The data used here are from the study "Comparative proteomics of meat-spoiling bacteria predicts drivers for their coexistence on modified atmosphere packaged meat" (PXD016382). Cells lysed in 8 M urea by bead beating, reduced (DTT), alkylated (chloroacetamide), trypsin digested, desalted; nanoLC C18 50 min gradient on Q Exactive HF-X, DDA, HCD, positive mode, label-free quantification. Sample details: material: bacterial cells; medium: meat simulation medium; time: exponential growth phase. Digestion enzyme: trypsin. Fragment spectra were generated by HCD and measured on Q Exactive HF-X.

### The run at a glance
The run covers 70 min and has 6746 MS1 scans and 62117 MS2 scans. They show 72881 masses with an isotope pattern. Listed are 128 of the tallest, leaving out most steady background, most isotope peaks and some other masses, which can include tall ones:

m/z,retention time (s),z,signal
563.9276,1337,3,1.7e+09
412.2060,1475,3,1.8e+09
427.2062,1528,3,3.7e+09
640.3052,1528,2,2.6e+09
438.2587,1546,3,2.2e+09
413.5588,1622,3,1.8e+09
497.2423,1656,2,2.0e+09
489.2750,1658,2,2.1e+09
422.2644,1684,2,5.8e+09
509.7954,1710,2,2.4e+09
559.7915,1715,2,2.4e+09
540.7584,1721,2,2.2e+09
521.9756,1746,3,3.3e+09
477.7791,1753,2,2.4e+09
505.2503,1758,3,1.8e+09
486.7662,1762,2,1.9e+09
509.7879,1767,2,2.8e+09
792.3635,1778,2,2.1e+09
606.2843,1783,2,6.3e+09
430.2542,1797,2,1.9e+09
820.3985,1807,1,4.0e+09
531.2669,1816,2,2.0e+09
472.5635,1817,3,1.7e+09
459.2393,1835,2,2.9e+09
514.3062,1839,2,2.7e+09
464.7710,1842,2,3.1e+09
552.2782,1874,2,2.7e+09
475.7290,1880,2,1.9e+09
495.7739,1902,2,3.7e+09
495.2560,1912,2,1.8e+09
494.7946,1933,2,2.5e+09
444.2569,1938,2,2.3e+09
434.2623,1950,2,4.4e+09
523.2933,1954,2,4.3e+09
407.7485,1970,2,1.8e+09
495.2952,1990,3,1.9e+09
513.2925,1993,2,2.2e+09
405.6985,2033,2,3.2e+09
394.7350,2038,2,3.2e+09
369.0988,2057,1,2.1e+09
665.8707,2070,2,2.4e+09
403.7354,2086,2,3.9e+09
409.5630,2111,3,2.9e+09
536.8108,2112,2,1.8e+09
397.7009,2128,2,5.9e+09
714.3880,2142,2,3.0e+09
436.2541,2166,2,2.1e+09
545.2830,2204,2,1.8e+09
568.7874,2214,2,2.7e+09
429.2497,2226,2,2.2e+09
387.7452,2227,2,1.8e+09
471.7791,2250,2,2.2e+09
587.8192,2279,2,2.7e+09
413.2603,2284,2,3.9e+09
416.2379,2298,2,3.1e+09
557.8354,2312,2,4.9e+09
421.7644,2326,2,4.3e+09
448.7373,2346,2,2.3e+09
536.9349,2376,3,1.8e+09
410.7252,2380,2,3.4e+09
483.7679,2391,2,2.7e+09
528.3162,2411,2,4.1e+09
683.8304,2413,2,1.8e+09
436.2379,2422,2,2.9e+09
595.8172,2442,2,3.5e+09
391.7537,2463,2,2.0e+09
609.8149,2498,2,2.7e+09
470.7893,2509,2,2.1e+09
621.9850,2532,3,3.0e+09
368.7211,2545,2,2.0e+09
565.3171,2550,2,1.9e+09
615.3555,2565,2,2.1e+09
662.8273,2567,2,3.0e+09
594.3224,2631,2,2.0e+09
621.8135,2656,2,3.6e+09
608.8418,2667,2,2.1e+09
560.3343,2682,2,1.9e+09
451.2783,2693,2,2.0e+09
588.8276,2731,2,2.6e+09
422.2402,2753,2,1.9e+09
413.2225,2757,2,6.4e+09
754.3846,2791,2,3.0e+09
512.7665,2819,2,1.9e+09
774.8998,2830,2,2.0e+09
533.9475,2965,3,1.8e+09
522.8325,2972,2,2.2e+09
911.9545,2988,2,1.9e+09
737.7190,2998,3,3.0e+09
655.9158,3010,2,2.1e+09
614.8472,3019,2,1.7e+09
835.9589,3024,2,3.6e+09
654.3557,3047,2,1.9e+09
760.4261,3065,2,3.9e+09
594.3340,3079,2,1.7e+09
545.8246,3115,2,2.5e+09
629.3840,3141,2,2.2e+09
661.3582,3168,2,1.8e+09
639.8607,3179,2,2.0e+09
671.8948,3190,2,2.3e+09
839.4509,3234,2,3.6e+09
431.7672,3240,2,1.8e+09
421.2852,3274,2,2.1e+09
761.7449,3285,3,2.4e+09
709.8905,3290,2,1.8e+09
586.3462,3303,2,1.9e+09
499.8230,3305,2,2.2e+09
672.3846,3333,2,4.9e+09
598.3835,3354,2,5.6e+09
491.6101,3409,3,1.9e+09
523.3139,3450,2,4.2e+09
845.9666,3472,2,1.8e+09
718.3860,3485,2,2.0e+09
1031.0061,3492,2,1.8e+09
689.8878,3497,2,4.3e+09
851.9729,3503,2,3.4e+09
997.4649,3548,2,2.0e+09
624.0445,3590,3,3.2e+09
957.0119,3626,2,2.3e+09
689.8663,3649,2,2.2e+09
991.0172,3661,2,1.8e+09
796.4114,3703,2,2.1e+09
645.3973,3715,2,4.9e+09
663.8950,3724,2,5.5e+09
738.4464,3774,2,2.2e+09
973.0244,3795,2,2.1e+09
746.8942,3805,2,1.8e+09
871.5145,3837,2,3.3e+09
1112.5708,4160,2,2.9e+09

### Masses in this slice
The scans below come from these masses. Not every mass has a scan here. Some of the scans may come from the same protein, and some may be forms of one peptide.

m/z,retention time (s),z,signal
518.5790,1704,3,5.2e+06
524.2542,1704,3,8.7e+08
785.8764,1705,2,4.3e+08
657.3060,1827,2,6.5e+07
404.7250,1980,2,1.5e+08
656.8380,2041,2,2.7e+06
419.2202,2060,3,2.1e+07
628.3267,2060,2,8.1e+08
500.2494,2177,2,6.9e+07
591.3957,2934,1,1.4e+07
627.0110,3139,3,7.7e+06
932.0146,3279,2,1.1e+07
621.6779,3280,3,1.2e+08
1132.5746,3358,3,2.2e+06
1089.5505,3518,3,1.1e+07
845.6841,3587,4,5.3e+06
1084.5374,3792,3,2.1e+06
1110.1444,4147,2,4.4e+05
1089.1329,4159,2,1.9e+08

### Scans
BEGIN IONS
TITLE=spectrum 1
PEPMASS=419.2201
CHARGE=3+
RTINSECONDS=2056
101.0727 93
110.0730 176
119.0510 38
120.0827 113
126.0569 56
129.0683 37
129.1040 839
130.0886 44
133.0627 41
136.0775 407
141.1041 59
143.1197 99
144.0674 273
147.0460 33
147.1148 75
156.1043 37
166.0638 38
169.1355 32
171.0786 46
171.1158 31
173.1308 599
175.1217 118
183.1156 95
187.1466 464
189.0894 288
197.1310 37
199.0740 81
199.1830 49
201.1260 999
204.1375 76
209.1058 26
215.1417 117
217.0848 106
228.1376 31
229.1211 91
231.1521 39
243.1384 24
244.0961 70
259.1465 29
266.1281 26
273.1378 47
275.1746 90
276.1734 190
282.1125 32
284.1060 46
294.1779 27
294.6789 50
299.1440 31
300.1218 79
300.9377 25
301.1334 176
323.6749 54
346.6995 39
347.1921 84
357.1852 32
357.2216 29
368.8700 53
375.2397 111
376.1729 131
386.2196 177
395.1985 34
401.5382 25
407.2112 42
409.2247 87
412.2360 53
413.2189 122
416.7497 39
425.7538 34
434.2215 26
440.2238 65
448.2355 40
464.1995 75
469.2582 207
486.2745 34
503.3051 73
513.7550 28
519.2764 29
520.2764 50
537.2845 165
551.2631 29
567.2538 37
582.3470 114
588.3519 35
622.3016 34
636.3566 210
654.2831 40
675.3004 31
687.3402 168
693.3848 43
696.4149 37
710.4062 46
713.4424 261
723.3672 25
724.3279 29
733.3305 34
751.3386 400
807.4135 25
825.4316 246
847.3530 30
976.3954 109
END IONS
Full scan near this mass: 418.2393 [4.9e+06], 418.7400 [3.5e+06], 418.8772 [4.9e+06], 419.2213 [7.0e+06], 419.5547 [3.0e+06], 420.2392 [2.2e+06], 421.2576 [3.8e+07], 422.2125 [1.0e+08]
Possible sequences:
  DTTIDQLGHAGK | very high
Labelled peaks: 129.1040 y1-H2O+ | 189.0894 a2+ | 825.4316 y8+ | 469.2582 y5+ | 110.0730 Imm-H | 413.2189 y8++ | 582.3470 y6+ | 217.0848 b2+ | 101.0727 Imm-Q | 275.1746 y3+ | 347.1921 y7-NH3++ | 199.0740 b2-H2O+ | 300.1218 b3-H2O+ | 204.1375 y2+ | 147.1148 y1+ | 412.2360 y4+ | 710.4062 y7+ | 130.0886 y1-NH3+ | 693.3848 y7-NH3+ | 807.4135 y8-H2O+

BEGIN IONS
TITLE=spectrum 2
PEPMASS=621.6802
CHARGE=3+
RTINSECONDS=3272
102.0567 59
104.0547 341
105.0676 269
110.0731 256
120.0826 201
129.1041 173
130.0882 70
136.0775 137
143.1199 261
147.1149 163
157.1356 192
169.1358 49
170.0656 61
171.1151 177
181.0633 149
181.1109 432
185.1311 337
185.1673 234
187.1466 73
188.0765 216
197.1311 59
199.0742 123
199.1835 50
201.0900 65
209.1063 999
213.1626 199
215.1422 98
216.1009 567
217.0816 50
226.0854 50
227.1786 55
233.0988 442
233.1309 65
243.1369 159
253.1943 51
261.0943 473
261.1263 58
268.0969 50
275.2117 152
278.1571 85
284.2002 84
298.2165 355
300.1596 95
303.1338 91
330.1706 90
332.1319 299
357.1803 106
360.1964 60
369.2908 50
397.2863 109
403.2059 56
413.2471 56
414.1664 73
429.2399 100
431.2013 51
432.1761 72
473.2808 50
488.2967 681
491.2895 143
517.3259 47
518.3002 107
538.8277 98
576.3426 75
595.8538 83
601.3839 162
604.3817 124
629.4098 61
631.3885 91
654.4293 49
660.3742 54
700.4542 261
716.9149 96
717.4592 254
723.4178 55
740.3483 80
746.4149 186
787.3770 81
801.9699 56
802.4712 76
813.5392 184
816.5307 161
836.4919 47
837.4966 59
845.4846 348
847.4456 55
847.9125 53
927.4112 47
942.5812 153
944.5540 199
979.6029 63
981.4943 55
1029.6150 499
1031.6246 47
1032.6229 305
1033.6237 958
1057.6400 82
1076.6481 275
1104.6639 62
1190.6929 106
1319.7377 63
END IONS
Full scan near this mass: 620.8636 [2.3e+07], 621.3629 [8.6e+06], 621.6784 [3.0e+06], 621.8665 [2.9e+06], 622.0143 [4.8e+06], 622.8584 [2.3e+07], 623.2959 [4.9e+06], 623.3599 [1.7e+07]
Possible sequences:
  MEAVLENPYVLITDKK | very high
Labelled peaks: 261.0943 b2+ | 233.0988 a2+ | 104.0547 Imm-M | 332.1319 b3+ | 1076.6481 y9+ | 717.4592 y6+ | 129.1041 y1-H2O+ | 147.1149 y1+ | 816.5307 y7+ | 275.2117 y2+ | 491.2895 y4+ | 136.0775 Imm-Y | 1190.6929 y10+ | 357.1803 internal-LEN | 538.8277 y9++ | 716.9149 y12++ | 300.1596 internal-EAV | 330.1706 internal-ITD | 284.2002 internal-AVL | 595.8538 y10++ | 787.3770 b7+ | 802.4712 y14++ isotope | 130.0882 y1-NH3+ | 1319.7377 y11+ | 979.6029 y8+ | 360.1964 internal-PYV | 102.0567 Imm-E | 413.2471 internal-EAVL | 801.9699 y14++ | 403.2059 a4+ | 660.3742 y11++ | 431.2013 b4+ | 473.2808 y4-H2O+
Likely co-fragmented peptide: ALLVVDIGGSAVK (2+, m/z 621.39): 185.1311 b2+ | 298.2165 b3+ | 397.2863 b4+ | 518.3002 y6+ | 631.3885 y7+ | 746.4149 y8+ | 845.4846 y9+ | 944.5540 y10+ | 1057.6400 y11+

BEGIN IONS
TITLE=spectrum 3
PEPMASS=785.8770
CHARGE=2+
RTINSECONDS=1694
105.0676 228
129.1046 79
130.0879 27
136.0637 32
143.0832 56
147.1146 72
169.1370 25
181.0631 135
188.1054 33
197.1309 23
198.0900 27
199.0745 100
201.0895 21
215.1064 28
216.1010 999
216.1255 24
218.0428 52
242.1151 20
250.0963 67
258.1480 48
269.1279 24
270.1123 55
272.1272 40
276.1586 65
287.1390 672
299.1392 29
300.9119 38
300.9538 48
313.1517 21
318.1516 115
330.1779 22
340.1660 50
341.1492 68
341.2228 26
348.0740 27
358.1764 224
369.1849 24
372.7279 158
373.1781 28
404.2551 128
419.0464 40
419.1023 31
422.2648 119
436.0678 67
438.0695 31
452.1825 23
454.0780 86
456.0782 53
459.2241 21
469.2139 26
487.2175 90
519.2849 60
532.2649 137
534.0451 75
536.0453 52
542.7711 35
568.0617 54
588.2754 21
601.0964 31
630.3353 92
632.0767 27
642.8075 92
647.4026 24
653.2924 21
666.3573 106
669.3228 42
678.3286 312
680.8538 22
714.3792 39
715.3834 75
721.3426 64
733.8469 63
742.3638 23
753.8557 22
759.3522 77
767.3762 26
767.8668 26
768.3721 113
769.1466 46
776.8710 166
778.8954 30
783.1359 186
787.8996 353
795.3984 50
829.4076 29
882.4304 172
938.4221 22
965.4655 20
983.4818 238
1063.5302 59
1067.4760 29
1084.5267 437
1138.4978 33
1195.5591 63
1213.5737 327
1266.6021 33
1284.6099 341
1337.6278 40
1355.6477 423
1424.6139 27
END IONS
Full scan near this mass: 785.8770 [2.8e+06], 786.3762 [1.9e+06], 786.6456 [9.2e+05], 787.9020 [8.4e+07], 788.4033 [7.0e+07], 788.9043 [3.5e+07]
Possible sequences:
  SQAAETTSEFDKEK | very high
Labelled peaks: 216.1010 b2+ | 287.1390 b3+ | 1084.5267 y9+ | 1355.6477 y12+ | 1284.6099 y11+ | 1213.5737 y10+ | 678.3286 y12++ | 983.4818 y8+ | 358.1764 b4+ | 882.4304 y7+ | 776.8710 prec-H2O++ | 404.2551 y3+ | 666.3573 y5+ | 199.0745 b2-NH3+ | 642.8075 y11++ | 487.2175 b5+ | 129.1046 y1-H2O+ | 147.1146 y1+ | 341.1492 b4-NH3+ | 276.1586 y2+ | 1195.5591 y10-H2O+ | 733.8469 y13-NH3++ | 519.2849 y4+ | 143.0832 internal-AA | 270.1123 b3-NH3+ | 795.3984 y6+ | 340.1660 b4-H2O+ | 258.1480 y2-H2O+ | 669.3228 y12-H2O++ | 1337.6278 y12-H2O+ | 272.1272 internal-AAE | 542.7711 y9++ | 188.1054 a2+ | 1266.6021 y11-H2O+ | 373.1781 internal-DKE | 130.0879 y1-NH3+ | 198.0900 b2-H2O+ | 469.2139 b5-H2O+ | 269.1279 b3-H2O+ | 742.3638 y13++ | 459.2241 a5+ | 588.2754 b6+ | 201.0895 internal-AE | 965.4655 y8-H2O+

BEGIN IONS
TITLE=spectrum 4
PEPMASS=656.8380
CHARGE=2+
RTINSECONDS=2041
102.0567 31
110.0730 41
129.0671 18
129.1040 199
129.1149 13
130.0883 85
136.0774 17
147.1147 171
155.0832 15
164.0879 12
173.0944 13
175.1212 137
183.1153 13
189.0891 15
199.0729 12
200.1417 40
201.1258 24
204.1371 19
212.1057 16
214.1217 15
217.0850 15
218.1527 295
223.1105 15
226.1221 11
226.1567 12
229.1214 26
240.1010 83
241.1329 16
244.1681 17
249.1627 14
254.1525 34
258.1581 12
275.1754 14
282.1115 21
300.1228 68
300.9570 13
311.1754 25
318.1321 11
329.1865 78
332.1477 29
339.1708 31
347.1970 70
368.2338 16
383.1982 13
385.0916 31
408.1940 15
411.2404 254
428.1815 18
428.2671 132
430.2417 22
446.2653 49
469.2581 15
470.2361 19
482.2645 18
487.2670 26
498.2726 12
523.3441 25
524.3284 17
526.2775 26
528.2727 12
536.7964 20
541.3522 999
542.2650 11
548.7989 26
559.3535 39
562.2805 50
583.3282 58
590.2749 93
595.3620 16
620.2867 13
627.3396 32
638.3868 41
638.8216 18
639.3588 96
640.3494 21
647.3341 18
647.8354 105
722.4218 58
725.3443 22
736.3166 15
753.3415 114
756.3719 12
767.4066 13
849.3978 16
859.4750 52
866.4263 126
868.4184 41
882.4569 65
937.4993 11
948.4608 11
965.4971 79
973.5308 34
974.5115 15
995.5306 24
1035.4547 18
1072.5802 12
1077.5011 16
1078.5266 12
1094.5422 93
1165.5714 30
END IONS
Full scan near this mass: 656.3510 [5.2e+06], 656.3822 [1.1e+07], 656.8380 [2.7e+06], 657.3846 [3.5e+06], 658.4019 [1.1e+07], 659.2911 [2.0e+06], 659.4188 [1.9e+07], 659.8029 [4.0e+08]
Compared with scan 1, the neutral mass is about 57.02 Da heavier. The peaks in common include scan 1's b2+, y1+, y2+ and y3+. Shifted by that mass: that scan's y4+ to 469.2581, y5+ to 526.2775, y6+ to 639.3588, y8+ to 882.4569.
Possible sequences:
  DTTIDQLGH(cam)AGK | high
Labelled peaks: 129.1040 y1-H2O+ | 147.1147 y1+ | 647.8354 prec-H2O++ | 639.3588 y6+ | 130.0883 y1-NH3+ | 300.1228 b3-H2O+ | 882.4569 y8+ | 110.0730 Imm-H | 526.2775 y5+ | 548.7989 y10++ | 995.5306 y9+ | 204.1371 y2+ | 189.0891 a2+ | 217.0850 b2+ | 469.2581 y4+ | 275.1754 y3+ | 498.2726 y9++ | 199.0729 b2-H2O+ | 318.1321 b3+

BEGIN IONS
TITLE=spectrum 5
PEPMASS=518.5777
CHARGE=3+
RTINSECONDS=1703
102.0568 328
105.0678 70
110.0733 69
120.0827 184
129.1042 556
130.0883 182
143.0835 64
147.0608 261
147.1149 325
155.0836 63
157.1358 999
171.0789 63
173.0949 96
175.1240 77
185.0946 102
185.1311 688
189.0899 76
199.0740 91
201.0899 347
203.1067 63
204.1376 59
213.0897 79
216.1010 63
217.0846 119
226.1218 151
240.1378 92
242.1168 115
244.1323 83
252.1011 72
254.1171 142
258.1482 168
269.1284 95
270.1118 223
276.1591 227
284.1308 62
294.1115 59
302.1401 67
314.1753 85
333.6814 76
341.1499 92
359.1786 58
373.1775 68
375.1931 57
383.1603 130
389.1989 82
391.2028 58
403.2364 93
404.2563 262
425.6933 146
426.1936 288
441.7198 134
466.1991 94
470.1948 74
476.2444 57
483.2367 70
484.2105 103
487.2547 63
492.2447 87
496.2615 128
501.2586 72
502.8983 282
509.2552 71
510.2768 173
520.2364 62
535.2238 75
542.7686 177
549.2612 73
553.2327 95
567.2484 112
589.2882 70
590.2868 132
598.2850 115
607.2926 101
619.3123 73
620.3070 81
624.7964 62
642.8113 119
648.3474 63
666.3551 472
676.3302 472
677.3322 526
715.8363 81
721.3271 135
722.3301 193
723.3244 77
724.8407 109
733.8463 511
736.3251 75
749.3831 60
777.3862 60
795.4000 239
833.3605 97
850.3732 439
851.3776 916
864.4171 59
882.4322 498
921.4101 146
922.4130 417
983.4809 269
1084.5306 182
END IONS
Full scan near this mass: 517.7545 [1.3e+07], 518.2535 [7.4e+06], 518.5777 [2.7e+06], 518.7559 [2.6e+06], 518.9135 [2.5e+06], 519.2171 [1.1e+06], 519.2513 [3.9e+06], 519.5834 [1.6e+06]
Relative to scan 3, the neutral mass is about 17.03 Da lighter. Shared peaks include that scan's y3+, y5+, y6+, y7+, y8+, y9+, y9++ and y11++. Shifted by that mass, divided by the ion's charge: scan 3's b2+ to 199.0740, b3+ to 270.1118, b4+ to 341.1499, b5+ to 470.1948, y13++ to 733.8463.
Possible sequences:
  SQ(-nh3)AAETTSEFDKEK | low
Labelled peaks: 129.1042 y1-H2O+ | 733.8463 y13++ | 882.4322 y7+ | 666.3551 y5+ | 102.0568 Imm-E | 147.1149 y1+ | 983.4809 y8+ | 404.2563 y3+ | 795.4000 y6+ | 276.1591 y2+ | 270.1118 b3+ | 120.0827 Imm-F | 1084.5306 y9+ | 130.0883 y1-NH3+ | 542.7686 y9++ | 258.1482 y2-H2O+ | 254.1171 internal-Q(-nh3)AA | 441.7198 y7++ | 383.1603 internal-Q(-nh3)AAE | 642.8113 y11++ | 242.1168 a3+ | 598.2850 y10-H2O++ | 724.8407 y13-H2O++ | 607.2926 y10++ | 553.2327 b6-H2O+ | 341.1499 b4+ | 199.0740 b2+ | 492.2447 y8++ | 389.1989 y6-H2O++ | 333.6814 y5++ | 470.1948 b5+ | 252.1011 b3-H2O+ | 483.2367 y8-H2O++ | 373.1775 internal-DKE | 302.1401 internal-AET | 648.3474 y5-H2O+ | 171.0789 a2+ | 777.3862 y6-H2O+ | 864.4171 y7-H2O+ | 391.2028 internal-FDK

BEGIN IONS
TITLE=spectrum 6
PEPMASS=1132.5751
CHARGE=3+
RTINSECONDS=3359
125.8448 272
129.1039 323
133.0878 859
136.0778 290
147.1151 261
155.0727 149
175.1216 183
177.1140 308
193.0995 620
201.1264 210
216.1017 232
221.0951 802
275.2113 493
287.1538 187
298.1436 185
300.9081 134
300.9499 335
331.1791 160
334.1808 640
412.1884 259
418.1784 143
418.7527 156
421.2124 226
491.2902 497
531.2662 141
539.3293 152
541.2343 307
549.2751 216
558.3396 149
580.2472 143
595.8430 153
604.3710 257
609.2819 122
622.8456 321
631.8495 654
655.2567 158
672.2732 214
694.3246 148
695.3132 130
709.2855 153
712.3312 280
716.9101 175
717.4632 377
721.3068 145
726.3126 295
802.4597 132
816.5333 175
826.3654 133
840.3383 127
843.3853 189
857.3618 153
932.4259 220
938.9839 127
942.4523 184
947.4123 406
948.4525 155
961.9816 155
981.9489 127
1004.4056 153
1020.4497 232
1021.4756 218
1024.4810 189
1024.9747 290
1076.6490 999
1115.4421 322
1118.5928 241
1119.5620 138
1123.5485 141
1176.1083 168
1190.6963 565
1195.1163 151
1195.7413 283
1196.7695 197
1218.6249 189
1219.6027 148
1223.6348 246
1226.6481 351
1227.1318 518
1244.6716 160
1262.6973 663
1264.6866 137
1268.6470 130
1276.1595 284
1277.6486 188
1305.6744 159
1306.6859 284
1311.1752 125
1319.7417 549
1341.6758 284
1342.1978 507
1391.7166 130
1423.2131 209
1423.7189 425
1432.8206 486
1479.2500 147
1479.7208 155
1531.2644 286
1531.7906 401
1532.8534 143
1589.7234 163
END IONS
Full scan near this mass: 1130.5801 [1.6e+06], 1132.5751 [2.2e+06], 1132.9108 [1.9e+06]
Possible sequences:
  GYLSQYMVTDNDKM(ox)EAVLENPYVLITDKK at M+2 | high
Labelled peaks: 1076.6490 y9+ | 221.0951 b2+ | 334.1808 b3+ | 193.0995 a2+ | 1190.6963 y10+ | 1319.7417 y11+ | 491.2902 y4+ | 275.2113 y2+ | 1432.8206 y12+ | 1423.7189 y24++ isotope | 717.4632 y6+ | 1226.6481 y21++ | 129.1039 y1-H2O+ | 136.0778 Imm-Y | 1276.1595 y22++ | 1341.6758 y23++ | 712.3312 b6+ | 147.1151 y1+ | 604.3710 y5+ | 1118.5928 y19++ | 421.2124 b4+ | 549.2751 b5+ | 1423.2131 y24++ | 843.3853 b7+ | 942.4523 b8+ | 716.9101 y12++ | 816.5333 y7+ | 1176.1083 y20++ | 595.8430 y10++ | 694.3246 b6-H2O+ | 531.2662 b5-H2O+ | 826.3654 b7-NH3+ | 695.3132 b6-NH3+

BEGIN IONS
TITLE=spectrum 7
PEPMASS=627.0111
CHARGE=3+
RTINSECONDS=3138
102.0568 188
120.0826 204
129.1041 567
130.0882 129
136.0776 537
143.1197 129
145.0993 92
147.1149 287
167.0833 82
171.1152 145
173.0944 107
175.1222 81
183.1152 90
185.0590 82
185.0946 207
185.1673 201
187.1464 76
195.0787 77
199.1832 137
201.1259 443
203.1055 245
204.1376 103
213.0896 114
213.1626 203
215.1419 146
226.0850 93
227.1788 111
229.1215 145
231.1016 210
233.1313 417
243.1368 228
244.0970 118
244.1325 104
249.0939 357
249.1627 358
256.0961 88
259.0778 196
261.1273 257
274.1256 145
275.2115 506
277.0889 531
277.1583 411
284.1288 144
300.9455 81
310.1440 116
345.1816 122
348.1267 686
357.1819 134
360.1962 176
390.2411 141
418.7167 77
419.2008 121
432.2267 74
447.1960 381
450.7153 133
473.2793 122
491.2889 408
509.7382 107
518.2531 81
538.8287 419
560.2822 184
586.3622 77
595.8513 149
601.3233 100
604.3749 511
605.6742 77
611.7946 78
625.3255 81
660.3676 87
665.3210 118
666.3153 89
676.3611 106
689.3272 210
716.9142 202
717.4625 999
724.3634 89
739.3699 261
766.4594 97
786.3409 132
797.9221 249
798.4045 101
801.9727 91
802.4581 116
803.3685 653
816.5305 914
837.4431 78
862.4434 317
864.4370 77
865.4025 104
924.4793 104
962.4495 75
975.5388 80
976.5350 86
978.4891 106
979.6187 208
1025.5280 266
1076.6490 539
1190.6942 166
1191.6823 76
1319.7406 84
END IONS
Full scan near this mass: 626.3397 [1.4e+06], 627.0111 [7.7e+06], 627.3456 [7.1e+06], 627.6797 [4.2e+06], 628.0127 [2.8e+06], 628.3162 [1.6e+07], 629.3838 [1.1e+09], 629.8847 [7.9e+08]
Against scan 2, the neutral mass is about 15.99 Da heavier. Shared peaks include that scan's y9+, y9++, y10+, y10++, y11+, y11++, y12++ and y14++. Moved by the same mass: that scan's b2+ to 277.0889, b3+ to 348.1267, b4+ to 447.1960, b7+ to 803.3685.
Possible sequences:
  M(ox)EAVLENPYVLITDKK | very high
Labelled peaks: 717.4625 y6+ | 816.5305 y7+ | 348.1267 b3+ | 803.3685 b7+ | 129.1041 y1-H2O+ | 1076.6490 y9+ | 136.0776 Imm-Y | 277.0889 b2+ | 604.3749 y5+ | 275.2115 y2+ | 538.8287 y9++ | 233.1313 internal-PY-CO | 491.2889 y4+ | 447.1960 b4+ | 249.0939 a2+ | 147.1149 y1+ | 739.3699 b7-CH4SO+ | 261.1273 internal-PY | 243.1368 internal-LE | 689.3272 b6+ | 213.1626 internal-VL | 716.9142 y12++ | 185.1673 internal-VL-CO | 259.0778 b2-H2O+ | 102.0568 Imm-E | 560.2822 b5+ | 360.1962 internal-PYV | 1190.6942 y10+ | 595.8513 y10++ | 215.1419 internal-IT | 171.1152 internal-AV | 284.1288 b3-CH4SO+ | 390.2411 y3+ | 199.1832 internal-LI-CO | 357.1819 internal-LEN | 786.3409 b7-NH3+ | 143.1197 internal-AV-CO | 130.0882 y1-NH3+ | 345.1816 internal-TDK | 473.2793 y4-H2O+ | 419.2008 a4+ | 244.0970 internal-EN | 213.0896 b2-CH4SO+ | 227.1788 internal-LI | 244.1325 internal-DK | 226.0850 internal-EN-H2O | 801.9727 y14++ | 660.3676 y11++ | 1319.7406 y11+ | 625.3255 b6-CH4SO+ | 586.3622 y5-H2O+ | 605.6742 prec-CH4SO+++ | 187.1464 internal-IT-CO

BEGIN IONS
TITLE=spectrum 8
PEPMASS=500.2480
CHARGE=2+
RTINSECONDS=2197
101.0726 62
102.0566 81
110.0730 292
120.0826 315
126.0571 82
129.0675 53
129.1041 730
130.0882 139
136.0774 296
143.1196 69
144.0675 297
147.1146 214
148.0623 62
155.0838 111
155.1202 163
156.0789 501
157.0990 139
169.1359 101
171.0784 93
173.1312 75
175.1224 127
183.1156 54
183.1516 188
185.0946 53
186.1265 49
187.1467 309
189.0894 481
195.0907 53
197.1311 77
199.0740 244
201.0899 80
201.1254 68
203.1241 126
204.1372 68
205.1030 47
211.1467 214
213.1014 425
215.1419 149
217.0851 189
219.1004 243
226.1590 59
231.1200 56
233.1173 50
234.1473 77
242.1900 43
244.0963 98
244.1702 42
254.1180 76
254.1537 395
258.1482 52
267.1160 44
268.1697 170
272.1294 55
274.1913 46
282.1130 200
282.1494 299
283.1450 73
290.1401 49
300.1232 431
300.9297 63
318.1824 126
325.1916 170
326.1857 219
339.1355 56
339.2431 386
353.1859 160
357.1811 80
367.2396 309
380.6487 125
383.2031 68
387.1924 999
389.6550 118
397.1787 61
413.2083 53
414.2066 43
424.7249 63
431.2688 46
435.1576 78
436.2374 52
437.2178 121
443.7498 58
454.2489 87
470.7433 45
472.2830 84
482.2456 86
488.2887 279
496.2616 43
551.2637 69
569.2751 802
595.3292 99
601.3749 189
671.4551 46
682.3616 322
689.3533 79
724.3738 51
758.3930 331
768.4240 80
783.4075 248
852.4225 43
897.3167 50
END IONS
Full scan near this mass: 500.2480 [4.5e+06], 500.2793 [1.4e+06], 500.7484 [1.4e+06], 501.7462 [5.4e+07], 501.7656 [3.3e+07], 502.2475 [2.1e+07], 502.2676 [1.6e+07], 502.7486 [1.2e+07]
Against scan 1, this peptide measures about 256.16 Da lighter. Shared peaks include scan 1's b2+. Shifted by that mass: scan 1's y4+ to 156.0789 (y1+ here), y5+ to 213.1014 (y2+ here), y6+ to 326.1857 (y3+ here), y7+ to 454.2489 (y4+ here), y8+ to 569.2751 (y5+ here).
Possible sequences:
  DTTIDQLGH | very high
Labelled peaks: 569.2751 y5+ | 156.0789 y1+ | 189.0894 a2+ | 300.1232 b3-H2O+ | 213.1014 y2+ | 682.3616 y6+ | 110.0730 Imm-H | 783.4075 y7+ | 199.0740 b2-H2O+ | 326.1857 y3+ | 217.0851 b2+ | 437.2178 y4-NH3+ | 454.2489 y4+ | 357.1811 internal-IDQ | 551.2637 y5-H2O+ | 383.2031 y7-H2O++ | 101.0726 Imm-Q | 195.0907 y2-H2O+ | 413.2083 b4-H2O+ | 436.2374 y4-H2O+ | 290.1401 a3+ | 414.2066 internal-DQLG

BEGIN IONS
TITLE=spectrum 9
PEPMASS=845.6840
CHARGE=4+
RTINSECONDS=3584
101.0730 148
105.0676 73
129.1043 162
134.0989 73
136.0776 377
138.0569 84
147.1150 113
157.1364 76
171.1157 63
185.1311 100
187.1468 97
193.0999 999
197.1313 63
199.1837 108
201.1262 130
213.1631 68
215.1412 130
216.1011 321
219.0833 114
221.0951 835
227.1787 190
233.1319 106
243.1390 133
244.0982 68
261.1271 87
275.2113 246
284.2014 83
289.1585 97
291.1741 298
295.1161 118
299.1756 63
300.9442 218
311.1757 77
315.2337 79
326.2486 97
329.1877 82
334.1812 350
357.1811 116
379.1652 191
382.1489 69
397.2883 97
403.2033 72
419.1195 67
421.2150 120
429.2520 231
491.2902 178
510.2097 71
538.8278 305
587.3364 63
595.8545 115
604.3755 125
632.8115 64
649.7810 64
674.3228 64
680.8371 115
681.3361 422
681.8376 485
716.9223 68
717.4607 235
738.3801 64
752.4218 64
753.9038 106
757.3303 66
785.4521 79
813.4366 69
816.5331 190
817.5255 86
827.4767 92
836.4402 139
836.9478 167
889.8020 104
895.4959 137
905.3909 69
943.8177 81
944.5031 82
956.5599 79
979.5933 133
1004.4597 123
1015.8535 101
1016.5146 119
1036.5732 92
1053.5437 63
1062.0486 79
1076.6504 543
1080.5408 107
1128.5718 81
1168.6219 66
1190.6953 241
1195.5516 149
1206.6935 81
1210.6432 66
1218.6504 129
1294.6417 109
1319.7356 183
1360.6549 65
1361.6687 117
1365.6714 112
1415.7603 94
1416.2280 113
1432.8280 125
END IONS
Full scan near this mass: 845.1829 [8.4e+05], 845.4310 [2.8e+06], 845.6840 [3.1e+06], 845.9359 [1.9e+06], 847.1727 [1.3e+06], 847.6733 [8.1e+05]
Possible sequences:
  GYLSQYMVTDNDKMEAVLENPYVLITDKK at M+2 | high
Labelled peaks: 193.0999 a2+ | 221.0951 b2+ | 1076.6504 y9+ | 136.0776 Imm-Y | 334.1812 b3+ | 538.8278 y9++ | 275.2113 y2+ | 1190.6953 y10+ | 717.4607 y6+ | 379.1652 internal-SQY | 816.5331 y7+ | 1319.7356 y11+ | 491.2902 y4+ | 129.1043 y1-H2O+ | 101.0730 Imm-Q | 979.5933 y8+ | 1218.6504 y21++ | 604.3755 y5+ | 1432.8280 y12+ | 421.2150 b4+ | 357.1811 internal-LEN | 595.8545 y10++ | 147.1150 y1+ | 326.2486 internal-VLI | 284.2014 internal-AVL | 329.1877 internal-LSQ | 943.8177 y24+++ | 311.1757 internal-LSQ-H2O | 403.2033 b4-H2O+ | 510.2097 internal-SQYM | 716.9223 y12++ | 587.3364 y10-NH3++

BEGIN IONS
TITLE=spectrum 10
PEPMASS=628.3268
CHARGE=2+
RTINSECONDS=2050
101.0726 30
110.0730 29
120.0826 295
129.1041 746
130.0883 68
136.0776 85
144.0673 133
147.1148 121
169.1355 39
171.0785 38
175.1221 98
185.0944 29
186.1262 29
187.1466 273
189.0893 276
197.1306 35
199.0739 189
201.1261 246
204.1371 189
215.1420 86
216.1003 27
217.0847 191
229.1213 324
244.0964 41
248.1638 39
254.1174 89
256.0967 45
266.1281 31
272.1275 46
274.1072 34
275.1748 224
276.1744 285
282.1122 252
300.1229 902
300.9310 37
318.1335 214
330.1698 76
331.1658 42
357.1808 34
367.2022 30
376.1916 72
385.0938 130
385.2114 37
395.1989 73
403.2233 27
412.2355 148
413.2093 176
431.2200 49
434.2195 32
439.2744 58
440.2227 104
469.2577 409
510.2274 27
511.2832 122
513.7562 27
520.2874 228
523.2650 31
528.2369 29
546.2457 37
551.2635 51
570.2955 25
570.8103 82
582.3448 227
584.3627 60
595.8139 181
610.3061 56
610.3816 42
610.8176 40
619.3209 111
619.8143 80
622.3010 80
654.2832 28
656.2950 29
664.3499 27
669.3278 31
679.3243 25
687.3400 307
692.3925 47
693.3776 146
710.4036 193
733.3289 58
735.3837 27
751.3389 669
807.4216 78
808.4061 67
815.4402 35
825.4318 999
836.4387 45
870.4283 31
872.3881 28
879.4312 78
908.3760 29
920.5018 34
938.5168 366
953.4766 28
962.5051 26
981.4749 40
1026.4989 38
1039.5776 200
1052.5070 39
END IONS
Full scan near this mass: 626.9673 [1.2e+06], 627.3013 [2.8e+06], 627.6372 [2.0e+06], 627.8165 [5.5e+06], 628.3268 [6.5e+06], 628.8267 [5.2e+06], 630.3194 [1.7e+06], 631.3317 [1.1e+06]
Same neutral mass as scan 1, at another charge and at about the same time. Shared peaks include that scan's y1+, y2+, y3+, y4+, y5+, y6+, y7+ and y8+.
Possible sequences:
  DTTIDQLGHAGK | very high
Labelled peaks: 825.4318 y8+ | 300.1229 b3-H2O+ | 129.1041 y1-H2O+ | 469.2577 y5+ | 938.5168 y9+ | 229.1213 internal-ID | 189.0893 a2+ | 187.1466 internal-TI-CO | 201.1261 internal-ID-CO | 520.2874 y10++ | 582.3448 y6+ | 275.1748 y3+ | 318.1335 b3+ | 710.4036 y7+ | 217.0847 b2+ | 199.0739 b2-H2O+ | 204.1371 y2+ | 413.2093 b4-H2O+ | 412.2355 y4+ | 693.3776 y7-NH3+ | 511.2832 y10-H2O++ | 147.1148 y1+ | 619.3209 prec-H2O++ | 215.1420 internal-TI | 570.8103 y11++ | 619.8143 prec-NH3++ | 807.4216 y8-H2O+ | 330.1698 internal-TID | 130.0883 y1-NH3+ | 808.4061 y8-NH3+ | 431.2200 b4+ | 244.0964 internal-DQ | 981.4749 b9+ | 1052.5070 b10+ | 546.2457 b5+ | 197.1306 internal-TI-H2O | 357.1808 internal-IDQ | 920.5018 y9-H2O+ | 266.1281 internal-GHA | 101.0726 Imm-Q | 186.1262 y2-H2O+ | 110.0730 Imm-H | 656.2950 b6-H2O+ | 528.2369 b5-H2O+ | 953.4766 a9+ | 216.1003 internal-DQ-CO | 403.2233 a4+

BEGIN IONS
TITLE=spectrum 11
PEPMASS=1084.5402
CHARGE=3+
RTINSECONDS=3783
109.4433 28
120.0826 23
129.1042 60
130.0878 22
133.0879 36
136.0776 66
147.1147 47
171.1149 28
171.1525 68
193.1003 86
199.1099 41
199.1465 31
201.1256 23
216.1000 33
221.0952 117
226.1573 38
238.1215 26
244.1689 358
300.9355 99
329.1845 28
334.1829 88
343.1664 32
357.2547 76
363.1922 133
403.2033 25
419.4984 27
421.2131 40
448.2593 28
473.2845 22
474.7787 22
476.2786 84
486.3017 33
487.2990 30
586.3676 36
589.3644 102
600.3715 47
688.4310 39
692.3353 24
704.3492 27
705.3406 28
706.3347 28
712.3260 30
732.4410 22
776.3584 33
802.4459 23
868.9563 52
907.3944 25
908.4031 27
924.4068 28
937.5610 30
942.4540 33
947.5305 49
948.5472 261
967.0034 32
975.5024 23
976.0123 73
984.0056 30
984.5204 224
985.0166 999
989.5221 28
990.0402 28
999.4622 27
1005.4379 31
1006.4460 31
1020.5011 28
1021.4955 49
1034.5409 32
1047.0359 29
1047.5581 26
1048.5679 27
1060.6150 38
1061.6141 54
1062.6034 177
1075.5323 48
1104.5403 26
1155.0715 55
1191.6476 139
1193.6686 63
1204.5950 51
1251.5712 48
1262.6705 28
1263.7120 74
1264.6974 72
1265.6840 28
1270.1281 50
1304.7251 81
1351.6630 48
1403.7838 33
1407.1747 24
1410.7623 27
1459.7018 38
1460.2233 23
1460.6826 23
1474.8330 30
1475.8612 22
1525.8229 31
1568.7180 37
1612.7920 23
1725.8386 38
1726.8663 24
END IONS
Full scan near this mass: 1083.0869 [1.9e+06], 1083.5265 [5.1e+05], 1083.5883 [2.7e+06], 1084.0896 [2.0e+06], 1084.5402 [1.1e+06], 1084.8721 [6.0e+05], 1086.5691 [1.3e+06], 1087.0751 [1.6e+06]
Possible sequences:
  GYLSQYMVTDN(deam)DKMEAVLENPYVLITDK at M+1 | high
Labelled peaks: 948.5472 y8+ | 1062.6034 y9+ | 1191.6476 y10+ | 363.1922 y3+ | 221.0952 b2+ | 589.3644 y5+ | 334.1829 b3+ | 193.1003 a2+ | 476.2786 y4+ | 1304.7251 y11+ | 136.0776 Imm-Y | 129.1042 y1-H2O+ | 1155.0715 y20++ | 1204.5950 y21++ | 1270.1281 y22++ | 1021.4955 b18-H2O++ | 1351.6630 y23++ | 147.1147 y1+ | 421.2131 b4+ | 688.4310 y6+ | 586.3676 internal-PYVLI | 1403.7838 y12+ | 942.4540 b8+ | 1474.8330 y13+ | 712.3260 b6+ | 1047.0359 y18++ | 329.1845 internal-LSQ | 989.5221 y17++ | 924.4068 b16++ | 1104.5403 y19++ | 403.2033 b4-H2O+ | 1407.1747 y24-NH3++ | 802.4459 y14++ | 130.0878 y1-NH3+ | 473.2845 internal-PYVL | 474.7787 y8++

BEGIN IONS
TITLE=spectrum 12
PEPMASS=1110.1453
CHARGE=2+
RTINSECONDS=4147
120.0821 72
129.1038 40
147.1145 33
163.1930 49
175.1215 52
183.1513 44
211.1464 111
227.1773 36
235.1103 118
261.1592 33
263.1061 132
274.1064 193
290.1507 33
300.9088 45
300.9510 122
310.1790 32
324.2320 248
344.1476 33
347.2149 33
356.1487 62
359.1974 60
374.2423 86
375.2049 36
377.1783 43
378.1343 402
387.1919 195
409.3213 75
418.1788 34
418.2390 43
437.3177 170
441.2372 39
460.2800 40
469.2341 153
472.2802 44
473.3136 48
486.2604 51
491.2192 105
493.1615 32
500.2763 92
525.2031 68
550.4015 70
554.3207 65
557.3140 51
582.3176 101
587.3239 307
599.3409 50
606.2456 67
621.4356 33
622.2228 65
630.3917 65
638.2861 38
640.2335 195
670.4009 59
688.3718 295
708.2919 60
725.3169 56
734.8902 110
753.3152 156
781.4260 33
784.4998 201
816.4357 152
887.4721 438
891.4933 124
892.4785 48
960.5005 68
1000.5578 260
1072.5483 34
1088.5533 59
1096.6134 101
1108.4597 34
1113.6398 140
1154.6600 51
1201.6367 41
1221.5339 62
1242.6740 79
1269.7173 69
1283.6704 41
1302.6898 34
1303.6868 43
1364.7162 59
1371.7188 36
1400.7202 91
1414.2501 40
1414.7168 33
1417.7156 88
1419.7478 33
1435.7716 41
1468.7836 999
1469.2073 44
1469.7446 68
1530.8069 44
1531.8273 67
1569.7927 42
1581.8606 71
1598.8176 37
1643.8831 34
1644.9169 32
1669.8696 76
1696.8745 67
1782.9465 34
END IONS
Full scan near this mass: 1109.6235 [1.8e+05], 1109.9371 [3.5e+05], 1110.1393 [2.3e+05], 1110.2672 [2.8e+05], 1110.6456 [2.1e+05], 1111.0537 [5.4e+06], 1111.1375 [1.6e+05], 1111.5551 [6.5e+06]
Possible sequences:
  PLLIIADDVDGEALPTLVLNK | very high
Labelled peaks: 324.2320 b3+ | 784.4998 y7+ | 437.3177 b4+ | 211.1464 b2+ | 374.2423 y3+ | 1669.8696 y16+ | 409.3213 a4+ | 550.4015 b5+ | 1269.7173 y12+ | 473.3136 y4+ | 183.1513 a2+ | 1435.7716 b14+ | 129.1038 y1-H2O+ | 1598.8176 y15+ | 1782.9465 y17+ | 147.1145 y1+ | 621.4356 b6+ | 261.1592 y2+

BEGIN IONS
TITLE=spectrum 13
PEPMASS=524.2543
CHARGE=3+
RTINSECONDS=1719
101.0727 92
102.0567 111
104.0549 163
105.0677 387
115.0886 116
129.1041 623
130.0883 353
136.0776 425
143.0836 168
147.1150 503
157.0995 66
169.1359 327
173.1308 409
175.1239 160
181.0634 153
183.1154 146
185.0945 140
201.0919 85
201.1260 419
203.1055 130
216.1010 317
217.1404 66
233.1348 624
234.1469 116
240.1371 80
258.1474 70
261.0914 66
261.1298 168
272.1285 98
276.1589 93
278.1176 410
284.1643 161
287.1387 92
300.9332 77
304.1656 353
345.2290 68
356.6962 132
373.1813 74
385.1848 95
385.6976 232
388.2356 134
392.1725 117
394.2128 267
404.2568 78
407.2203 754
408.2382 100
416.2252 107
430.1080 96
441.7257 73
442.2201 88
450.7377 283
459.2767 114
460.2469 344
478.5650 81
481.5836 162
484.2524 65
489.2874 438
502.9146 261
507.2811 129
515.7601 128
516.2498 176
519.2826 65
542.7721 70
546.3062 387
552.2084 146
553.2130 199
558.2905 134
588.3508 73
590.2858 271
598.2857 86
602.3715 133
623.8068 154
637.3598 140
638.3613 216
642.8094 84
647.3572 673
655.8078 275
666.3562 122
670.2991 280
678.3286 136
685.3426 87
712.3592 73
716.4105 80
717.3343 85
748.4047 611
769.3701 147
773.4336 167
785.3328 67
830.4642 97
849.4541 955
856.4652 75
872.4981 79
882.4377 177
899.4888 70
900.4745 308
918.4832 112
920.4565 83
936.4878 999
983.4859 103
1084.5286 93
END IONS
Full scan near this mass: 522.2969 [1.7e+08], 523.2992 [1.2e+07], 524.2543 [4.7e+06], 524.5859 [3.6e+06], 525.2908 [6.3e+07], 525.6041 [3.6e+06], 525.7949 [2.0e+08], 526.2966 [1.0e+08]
The same neutral mass as scan 3, at another charge and at about the same time. Shared peaks include scan 3's y4+, y5+, y7+, y8+, y9+, y9++, y11++ and y12++.
Possible sequences:
  SQAAETTSEFDKEK | high
Labelled peaks: 129.1041 y1-H2O+ | 147.1150 y1+ | 130.0883 y1-NH3+ | 216.1010 b2+ | 882.4377 y7+ | 678.3286 y12++ | 666.3562 y5+ | 102.0567 Imm-E | 983.4859 y8+ | 276.1589 y2+ | 1084.5286 y9+ | 287.1387 b3+ | 101.0727 Imm-Q | 598.2857 y10-H2O++ | 642.8094 y11++ | 404.2568 y3+ | 441.7257 y7++ | 542.7721 y9++ | 258.1474 y2-H2O+ | 519.2826 y4+

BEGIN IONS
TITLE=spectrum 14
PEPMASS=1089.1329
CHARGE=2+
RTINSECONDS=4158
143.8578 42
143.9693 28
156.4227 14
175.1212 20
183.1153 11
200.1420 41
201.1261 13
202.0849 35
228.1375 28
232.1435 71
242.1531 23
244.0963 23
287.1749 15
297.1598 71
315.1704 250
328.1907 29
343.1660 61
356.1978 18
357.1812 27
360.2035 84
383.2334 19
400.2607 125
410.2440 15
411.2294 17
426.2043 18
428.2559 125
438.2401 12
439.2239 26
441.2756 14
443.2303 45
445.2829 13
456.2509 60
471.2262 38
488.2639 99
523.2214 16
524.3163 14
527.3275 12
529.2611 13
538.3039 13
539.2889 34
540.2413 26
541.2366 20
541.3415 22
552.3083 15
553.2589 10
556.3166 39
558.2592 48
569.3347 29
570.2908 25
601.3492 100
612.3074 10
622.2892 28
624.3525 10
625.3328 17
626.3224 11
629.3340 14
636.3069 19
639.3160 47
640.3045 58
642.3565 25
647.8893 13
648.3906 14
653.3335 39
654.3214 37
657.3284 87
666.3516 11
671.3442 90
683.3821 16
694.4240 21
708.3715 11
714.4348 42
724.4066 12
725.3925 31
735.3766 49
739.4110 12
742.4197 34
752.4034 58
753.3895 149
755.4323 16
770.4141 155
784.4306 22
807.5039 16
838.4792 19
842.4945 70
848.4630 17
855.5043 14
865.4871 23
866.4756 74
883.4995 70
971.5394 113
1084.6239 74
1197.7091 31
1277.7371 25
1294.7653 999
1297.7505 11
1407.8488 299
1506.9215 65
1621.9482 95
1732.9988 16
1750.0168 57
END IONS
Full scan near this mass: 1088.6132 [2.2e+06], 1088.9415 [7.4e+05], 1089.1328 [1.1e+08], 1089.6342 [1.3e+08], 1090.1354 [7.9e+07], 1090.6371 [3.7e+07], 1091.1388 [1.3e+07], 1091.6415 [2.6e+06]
Possible sequences:
  ISNIQDVLPLLEQILQQGR | very high
Labelled peaks: 1294.7653 y11+ | 1407.8488 y12+ | 315.1704 b3+ | 770.4141 b7+ | 753.3895 b7-NH3+ | 400.2607 a4+ | 428.2559 b4+ | 971.5394 y8+ | 601.3492 y5+ | 488.2639 y4+ | 1621.9482 y14+ | 671.3442 b6+ | 360.2035 y3+ | 866.4756 b8-NH3+ | 1084.6239 y9+ | 232.1435 y2+ | 297.1598 b3-H2O+ | 883.4995 b8+ | 842.4945 y7+ | 1506.9215 y13+ | 343.1660 internal-QDV | 456.2509 internal-IQDV | 752.4034 b7-H2O+ | 1750.0168 y15+ | 443.2303 internal-SNIQ | 714.4348 y6+ | 200.1420 internal-NI-CO | 653.3335 b6-H2O+ | 556.3166 b5+ | 471.2262 internal-NIQD | 654.3214 b6-NH3+ | 202.0849 internal-SN | 539.2889 b5-NH3+ | 742.4197 a7+ | 1197.7091 y10+ | 328.1907 internal-DVL | 228.1375 internal-NI | 357.1812 internal-IQD | 1277.7371 y11-NH3+ | 242.1531 internal-IQ | 244.0963 internal-QD | 865.4871 b8-H2O+ | 694.4240 internal-PLLEQI | 175.1212 y1+ | 356.1978 internal-NIQ | 411.2294 b4-NH3+ | 287.1749 a3+ | 410.2440 b4-H2O+ | 648.3906 y11++ isotope | 855.5043 a8+ | 538.3039 b5-H2O+ | 647.8893 y11++ | 201.1261 b2+ | 183.1153 b2-H2O+

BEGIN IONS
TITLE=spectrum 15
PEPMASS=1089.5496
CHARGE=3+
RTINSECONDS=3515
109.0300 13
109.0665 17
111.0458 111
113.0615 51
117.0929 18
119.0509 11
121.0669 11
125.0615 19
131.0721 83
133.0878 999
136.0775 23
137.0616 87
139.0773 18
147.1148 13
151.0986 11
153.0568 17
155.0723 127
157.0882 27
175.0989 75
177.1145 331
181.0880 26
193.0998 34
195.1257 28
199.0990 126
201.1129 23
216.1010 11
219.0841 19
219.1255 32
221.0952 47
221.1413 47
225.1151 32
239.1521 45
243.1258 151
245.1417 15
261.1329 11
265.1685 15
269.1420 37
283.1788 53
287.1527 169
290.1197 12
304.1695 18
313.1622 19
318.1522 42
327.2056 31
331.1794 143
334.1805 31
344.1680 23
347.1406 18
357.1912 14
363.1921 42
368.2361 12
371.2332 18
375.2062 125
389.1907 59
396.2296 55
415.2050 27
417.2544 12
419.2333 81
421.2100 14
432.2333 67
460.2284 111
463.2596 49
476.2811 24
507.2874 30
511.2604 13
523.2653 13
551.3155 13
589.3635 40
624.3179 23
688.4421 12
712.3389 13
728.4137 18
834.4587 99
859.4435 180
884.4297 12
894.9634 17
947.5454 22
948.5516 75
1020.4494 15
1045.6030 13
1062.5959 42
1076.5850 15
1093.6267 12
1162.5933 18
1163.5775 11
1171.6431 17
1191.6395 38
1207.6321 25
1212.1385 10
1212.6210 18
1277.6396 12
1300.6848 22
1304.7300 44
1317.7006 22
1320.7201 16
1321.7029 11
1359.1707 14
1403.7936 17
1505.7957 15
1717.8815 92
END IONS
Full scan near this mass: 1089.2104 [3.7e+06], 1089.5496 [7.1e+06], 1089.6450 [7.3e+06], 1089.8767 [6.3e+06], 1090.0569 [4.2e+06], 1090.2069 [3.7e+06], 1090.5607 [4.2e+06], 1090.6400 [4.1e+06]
Possible sequences:
  GYLSQYMVTDNDKM(ox)EAVLENPYVLITDK at M+1 | moderate
  GYLSQYM(ox)VTDNDKMEAVLENPYVLITDK at M+1 | very low
Same sequence; the site is what is uncertain.
Labelled peaks (top candidate): 948.5516 y8+ | 221.0952 b2+ | 1304.7300 y11+ | 363.1921 y3+ | 1062.5959 y9+ | 589.3635 y5+ | 1191.6395 y10+ | 193.0998 a2+ | 334.1805 b3+ | 476.2811 y4+ | 136.0775 Imm-Y | 1162.5933 y20++ | 1403.7936 y12+ | 1359.1707 y23++ | 421.2100 b4+ | 147.1148 y1+ | 712.3389 b6+ | 1277.6396 y22++

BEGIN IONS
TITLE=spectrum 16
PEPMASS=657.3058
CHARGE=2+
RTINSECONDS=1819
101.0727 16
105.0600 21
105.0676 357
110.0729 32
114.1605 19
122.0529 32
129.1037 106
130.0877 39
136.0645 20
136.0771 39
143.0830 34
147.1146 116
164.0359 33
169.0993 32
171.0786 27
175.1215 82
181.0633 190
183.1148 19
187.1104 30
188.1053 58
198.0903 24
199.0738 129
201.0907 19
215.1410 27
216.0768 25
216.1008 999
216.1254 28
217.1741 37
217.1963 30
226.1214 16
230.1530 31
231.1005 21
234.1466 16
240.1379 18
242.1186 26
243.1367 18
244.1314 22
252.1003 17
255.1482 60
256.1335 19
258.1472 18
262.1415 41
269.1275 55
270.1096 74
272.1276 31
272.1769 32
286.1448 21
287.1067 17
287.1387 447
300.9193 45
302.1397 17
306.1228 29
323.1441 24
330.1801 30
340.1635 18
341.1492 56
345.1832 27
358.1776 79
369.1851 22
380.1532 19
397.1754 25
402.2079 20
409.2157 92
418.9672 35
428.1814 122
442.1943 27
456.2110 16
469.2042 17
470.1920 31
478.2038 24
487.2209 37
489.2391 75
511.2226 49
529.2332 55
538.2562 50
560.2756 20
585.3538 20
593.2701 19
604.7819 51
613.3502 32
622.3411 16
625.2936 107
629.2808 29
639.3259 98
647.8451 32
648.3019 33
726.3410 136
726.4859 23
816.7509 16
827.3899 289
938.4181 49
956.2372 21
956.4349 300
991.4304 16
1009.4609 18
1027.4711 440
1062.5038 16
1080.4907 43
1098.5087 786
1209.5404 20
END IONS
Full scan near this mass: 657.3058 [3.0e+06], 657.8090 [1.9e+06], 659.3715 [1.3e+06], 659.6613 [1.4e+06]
Compared with scan 3, the neutral mass is about 257.14 Da lighter. Shared peaks include scan 3's b2+, b3+, b4+, b5+ and y1+. Moved by the same mass: scan 3's y4+ to 262.1415 (y2+ here), y5+ to 409.2157 (y3+ here), y6+ to 538.2562 (y4+ here), y7+ to 625.2936 (y5+ here), y8+ to 726.3410 (y6+ here).
Possible sequences:
  SQAAETTSEFDK | very high
Labelled peaks: 216.1008 b2+ | 1098.5087 y10+ | 287.1387 b3+ | 1027.4711 y9+ | 956.4349 y8+ | 827.3899 y7+ | 726.3410 y6+ | 199.0738 b2-NH3+ | 147.1146 y1+ | 625.2936 y5+ | 129.1037 y1-H2O+ | 409.2157 y3+ | 358.1776 b4+ | 270.1096 b3-NH3+ | 188.1053 a2+ | 341.1492 b4-NH3+ | 269.1275 b3-H2O+ | 604.7819 y11-H2O++ | 538.2562 y4+ | 938.4181 y8-H2O+ | 1080.4907 y10-H2O+ | 262.1415 y2+ | 130.0877 y1-NH3+ | 487.2209 b5+ | 143.0830 internal-AA | 648.3019 prec-H2O++ | 272.1276 internal-AAE | 470.1920 b5-NH3+ | 330.1801 a4+ | 198.0903 b2-H2O+ | 244.1314 y2-H2O+ | 231.1005 internal-ET | 1209.5404 y11-NH3+ | 201.0907 internal-AE | 1009.4609 y9-H2O+ | 340.1635 b4-H2O+ | 302.1397 internal-AET | 101.0727 Imm-Q

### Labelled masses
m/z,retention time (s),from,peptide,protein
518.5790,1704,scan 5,SQ(-nh3)AAETTSEFDKEK (uncertain),"groL, if the peptide is right"
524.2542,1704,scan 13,SQAAETTSEFDKEK,groL
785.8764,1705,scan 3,SQAAETTSEFDKEK,groL
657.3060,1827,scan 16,SQAAETTSEFDK,groL
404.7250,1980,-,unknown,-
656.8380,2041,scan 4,DTTIDQLGH(cam)AGK,groL
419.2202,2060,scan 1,DTTIDQLGHAGK,groL
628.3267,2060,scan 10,DTTIDQLGHAGK,groL
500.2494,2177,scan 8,DTTIDQLGH,groL
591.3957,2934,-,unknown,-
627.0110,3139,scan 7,M(ox)EAVLENPYVLITDKK,groL
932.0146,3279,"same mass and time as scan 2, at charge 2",MEAVLENPYVLITDKK,groL
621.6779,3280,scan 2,MEAVLENPYVLITDKK,groL
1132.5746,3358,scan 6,GYLSQYMVTDNDKM(ox)EAVLENPYVLITDKK at M+2,groL
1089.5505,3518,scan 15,GYLSQYMVTDNDKM(ox)EAVLENPYVLITDK at M+1 (site uncertain),groL
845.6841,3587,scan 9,GYLSQYMVTDNDKMEAVLENPYVLITDKK at M+2,groL
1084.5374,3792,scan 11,GYLSQYMVTDN(deam)DKMEAVLENPYVLITDK at M+1,groL
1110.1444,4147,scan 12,PLLIIADDVDGEALPTLVLNK,groL
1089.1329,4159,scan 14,ISNIQDVLPLLEQILQQGR,groL

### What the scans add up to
- Scans 1, 2, 3, 4, 6, 7, 8, 9, 10, 11, 12, 13, 14, 15 and 16: 9 peptides of Chaperonin GroEL (groL, A0A5F0MH59). These scans cover residues 196-264, 309-320 and 349-362 of its 542 residues. Scan 5 may belong here too.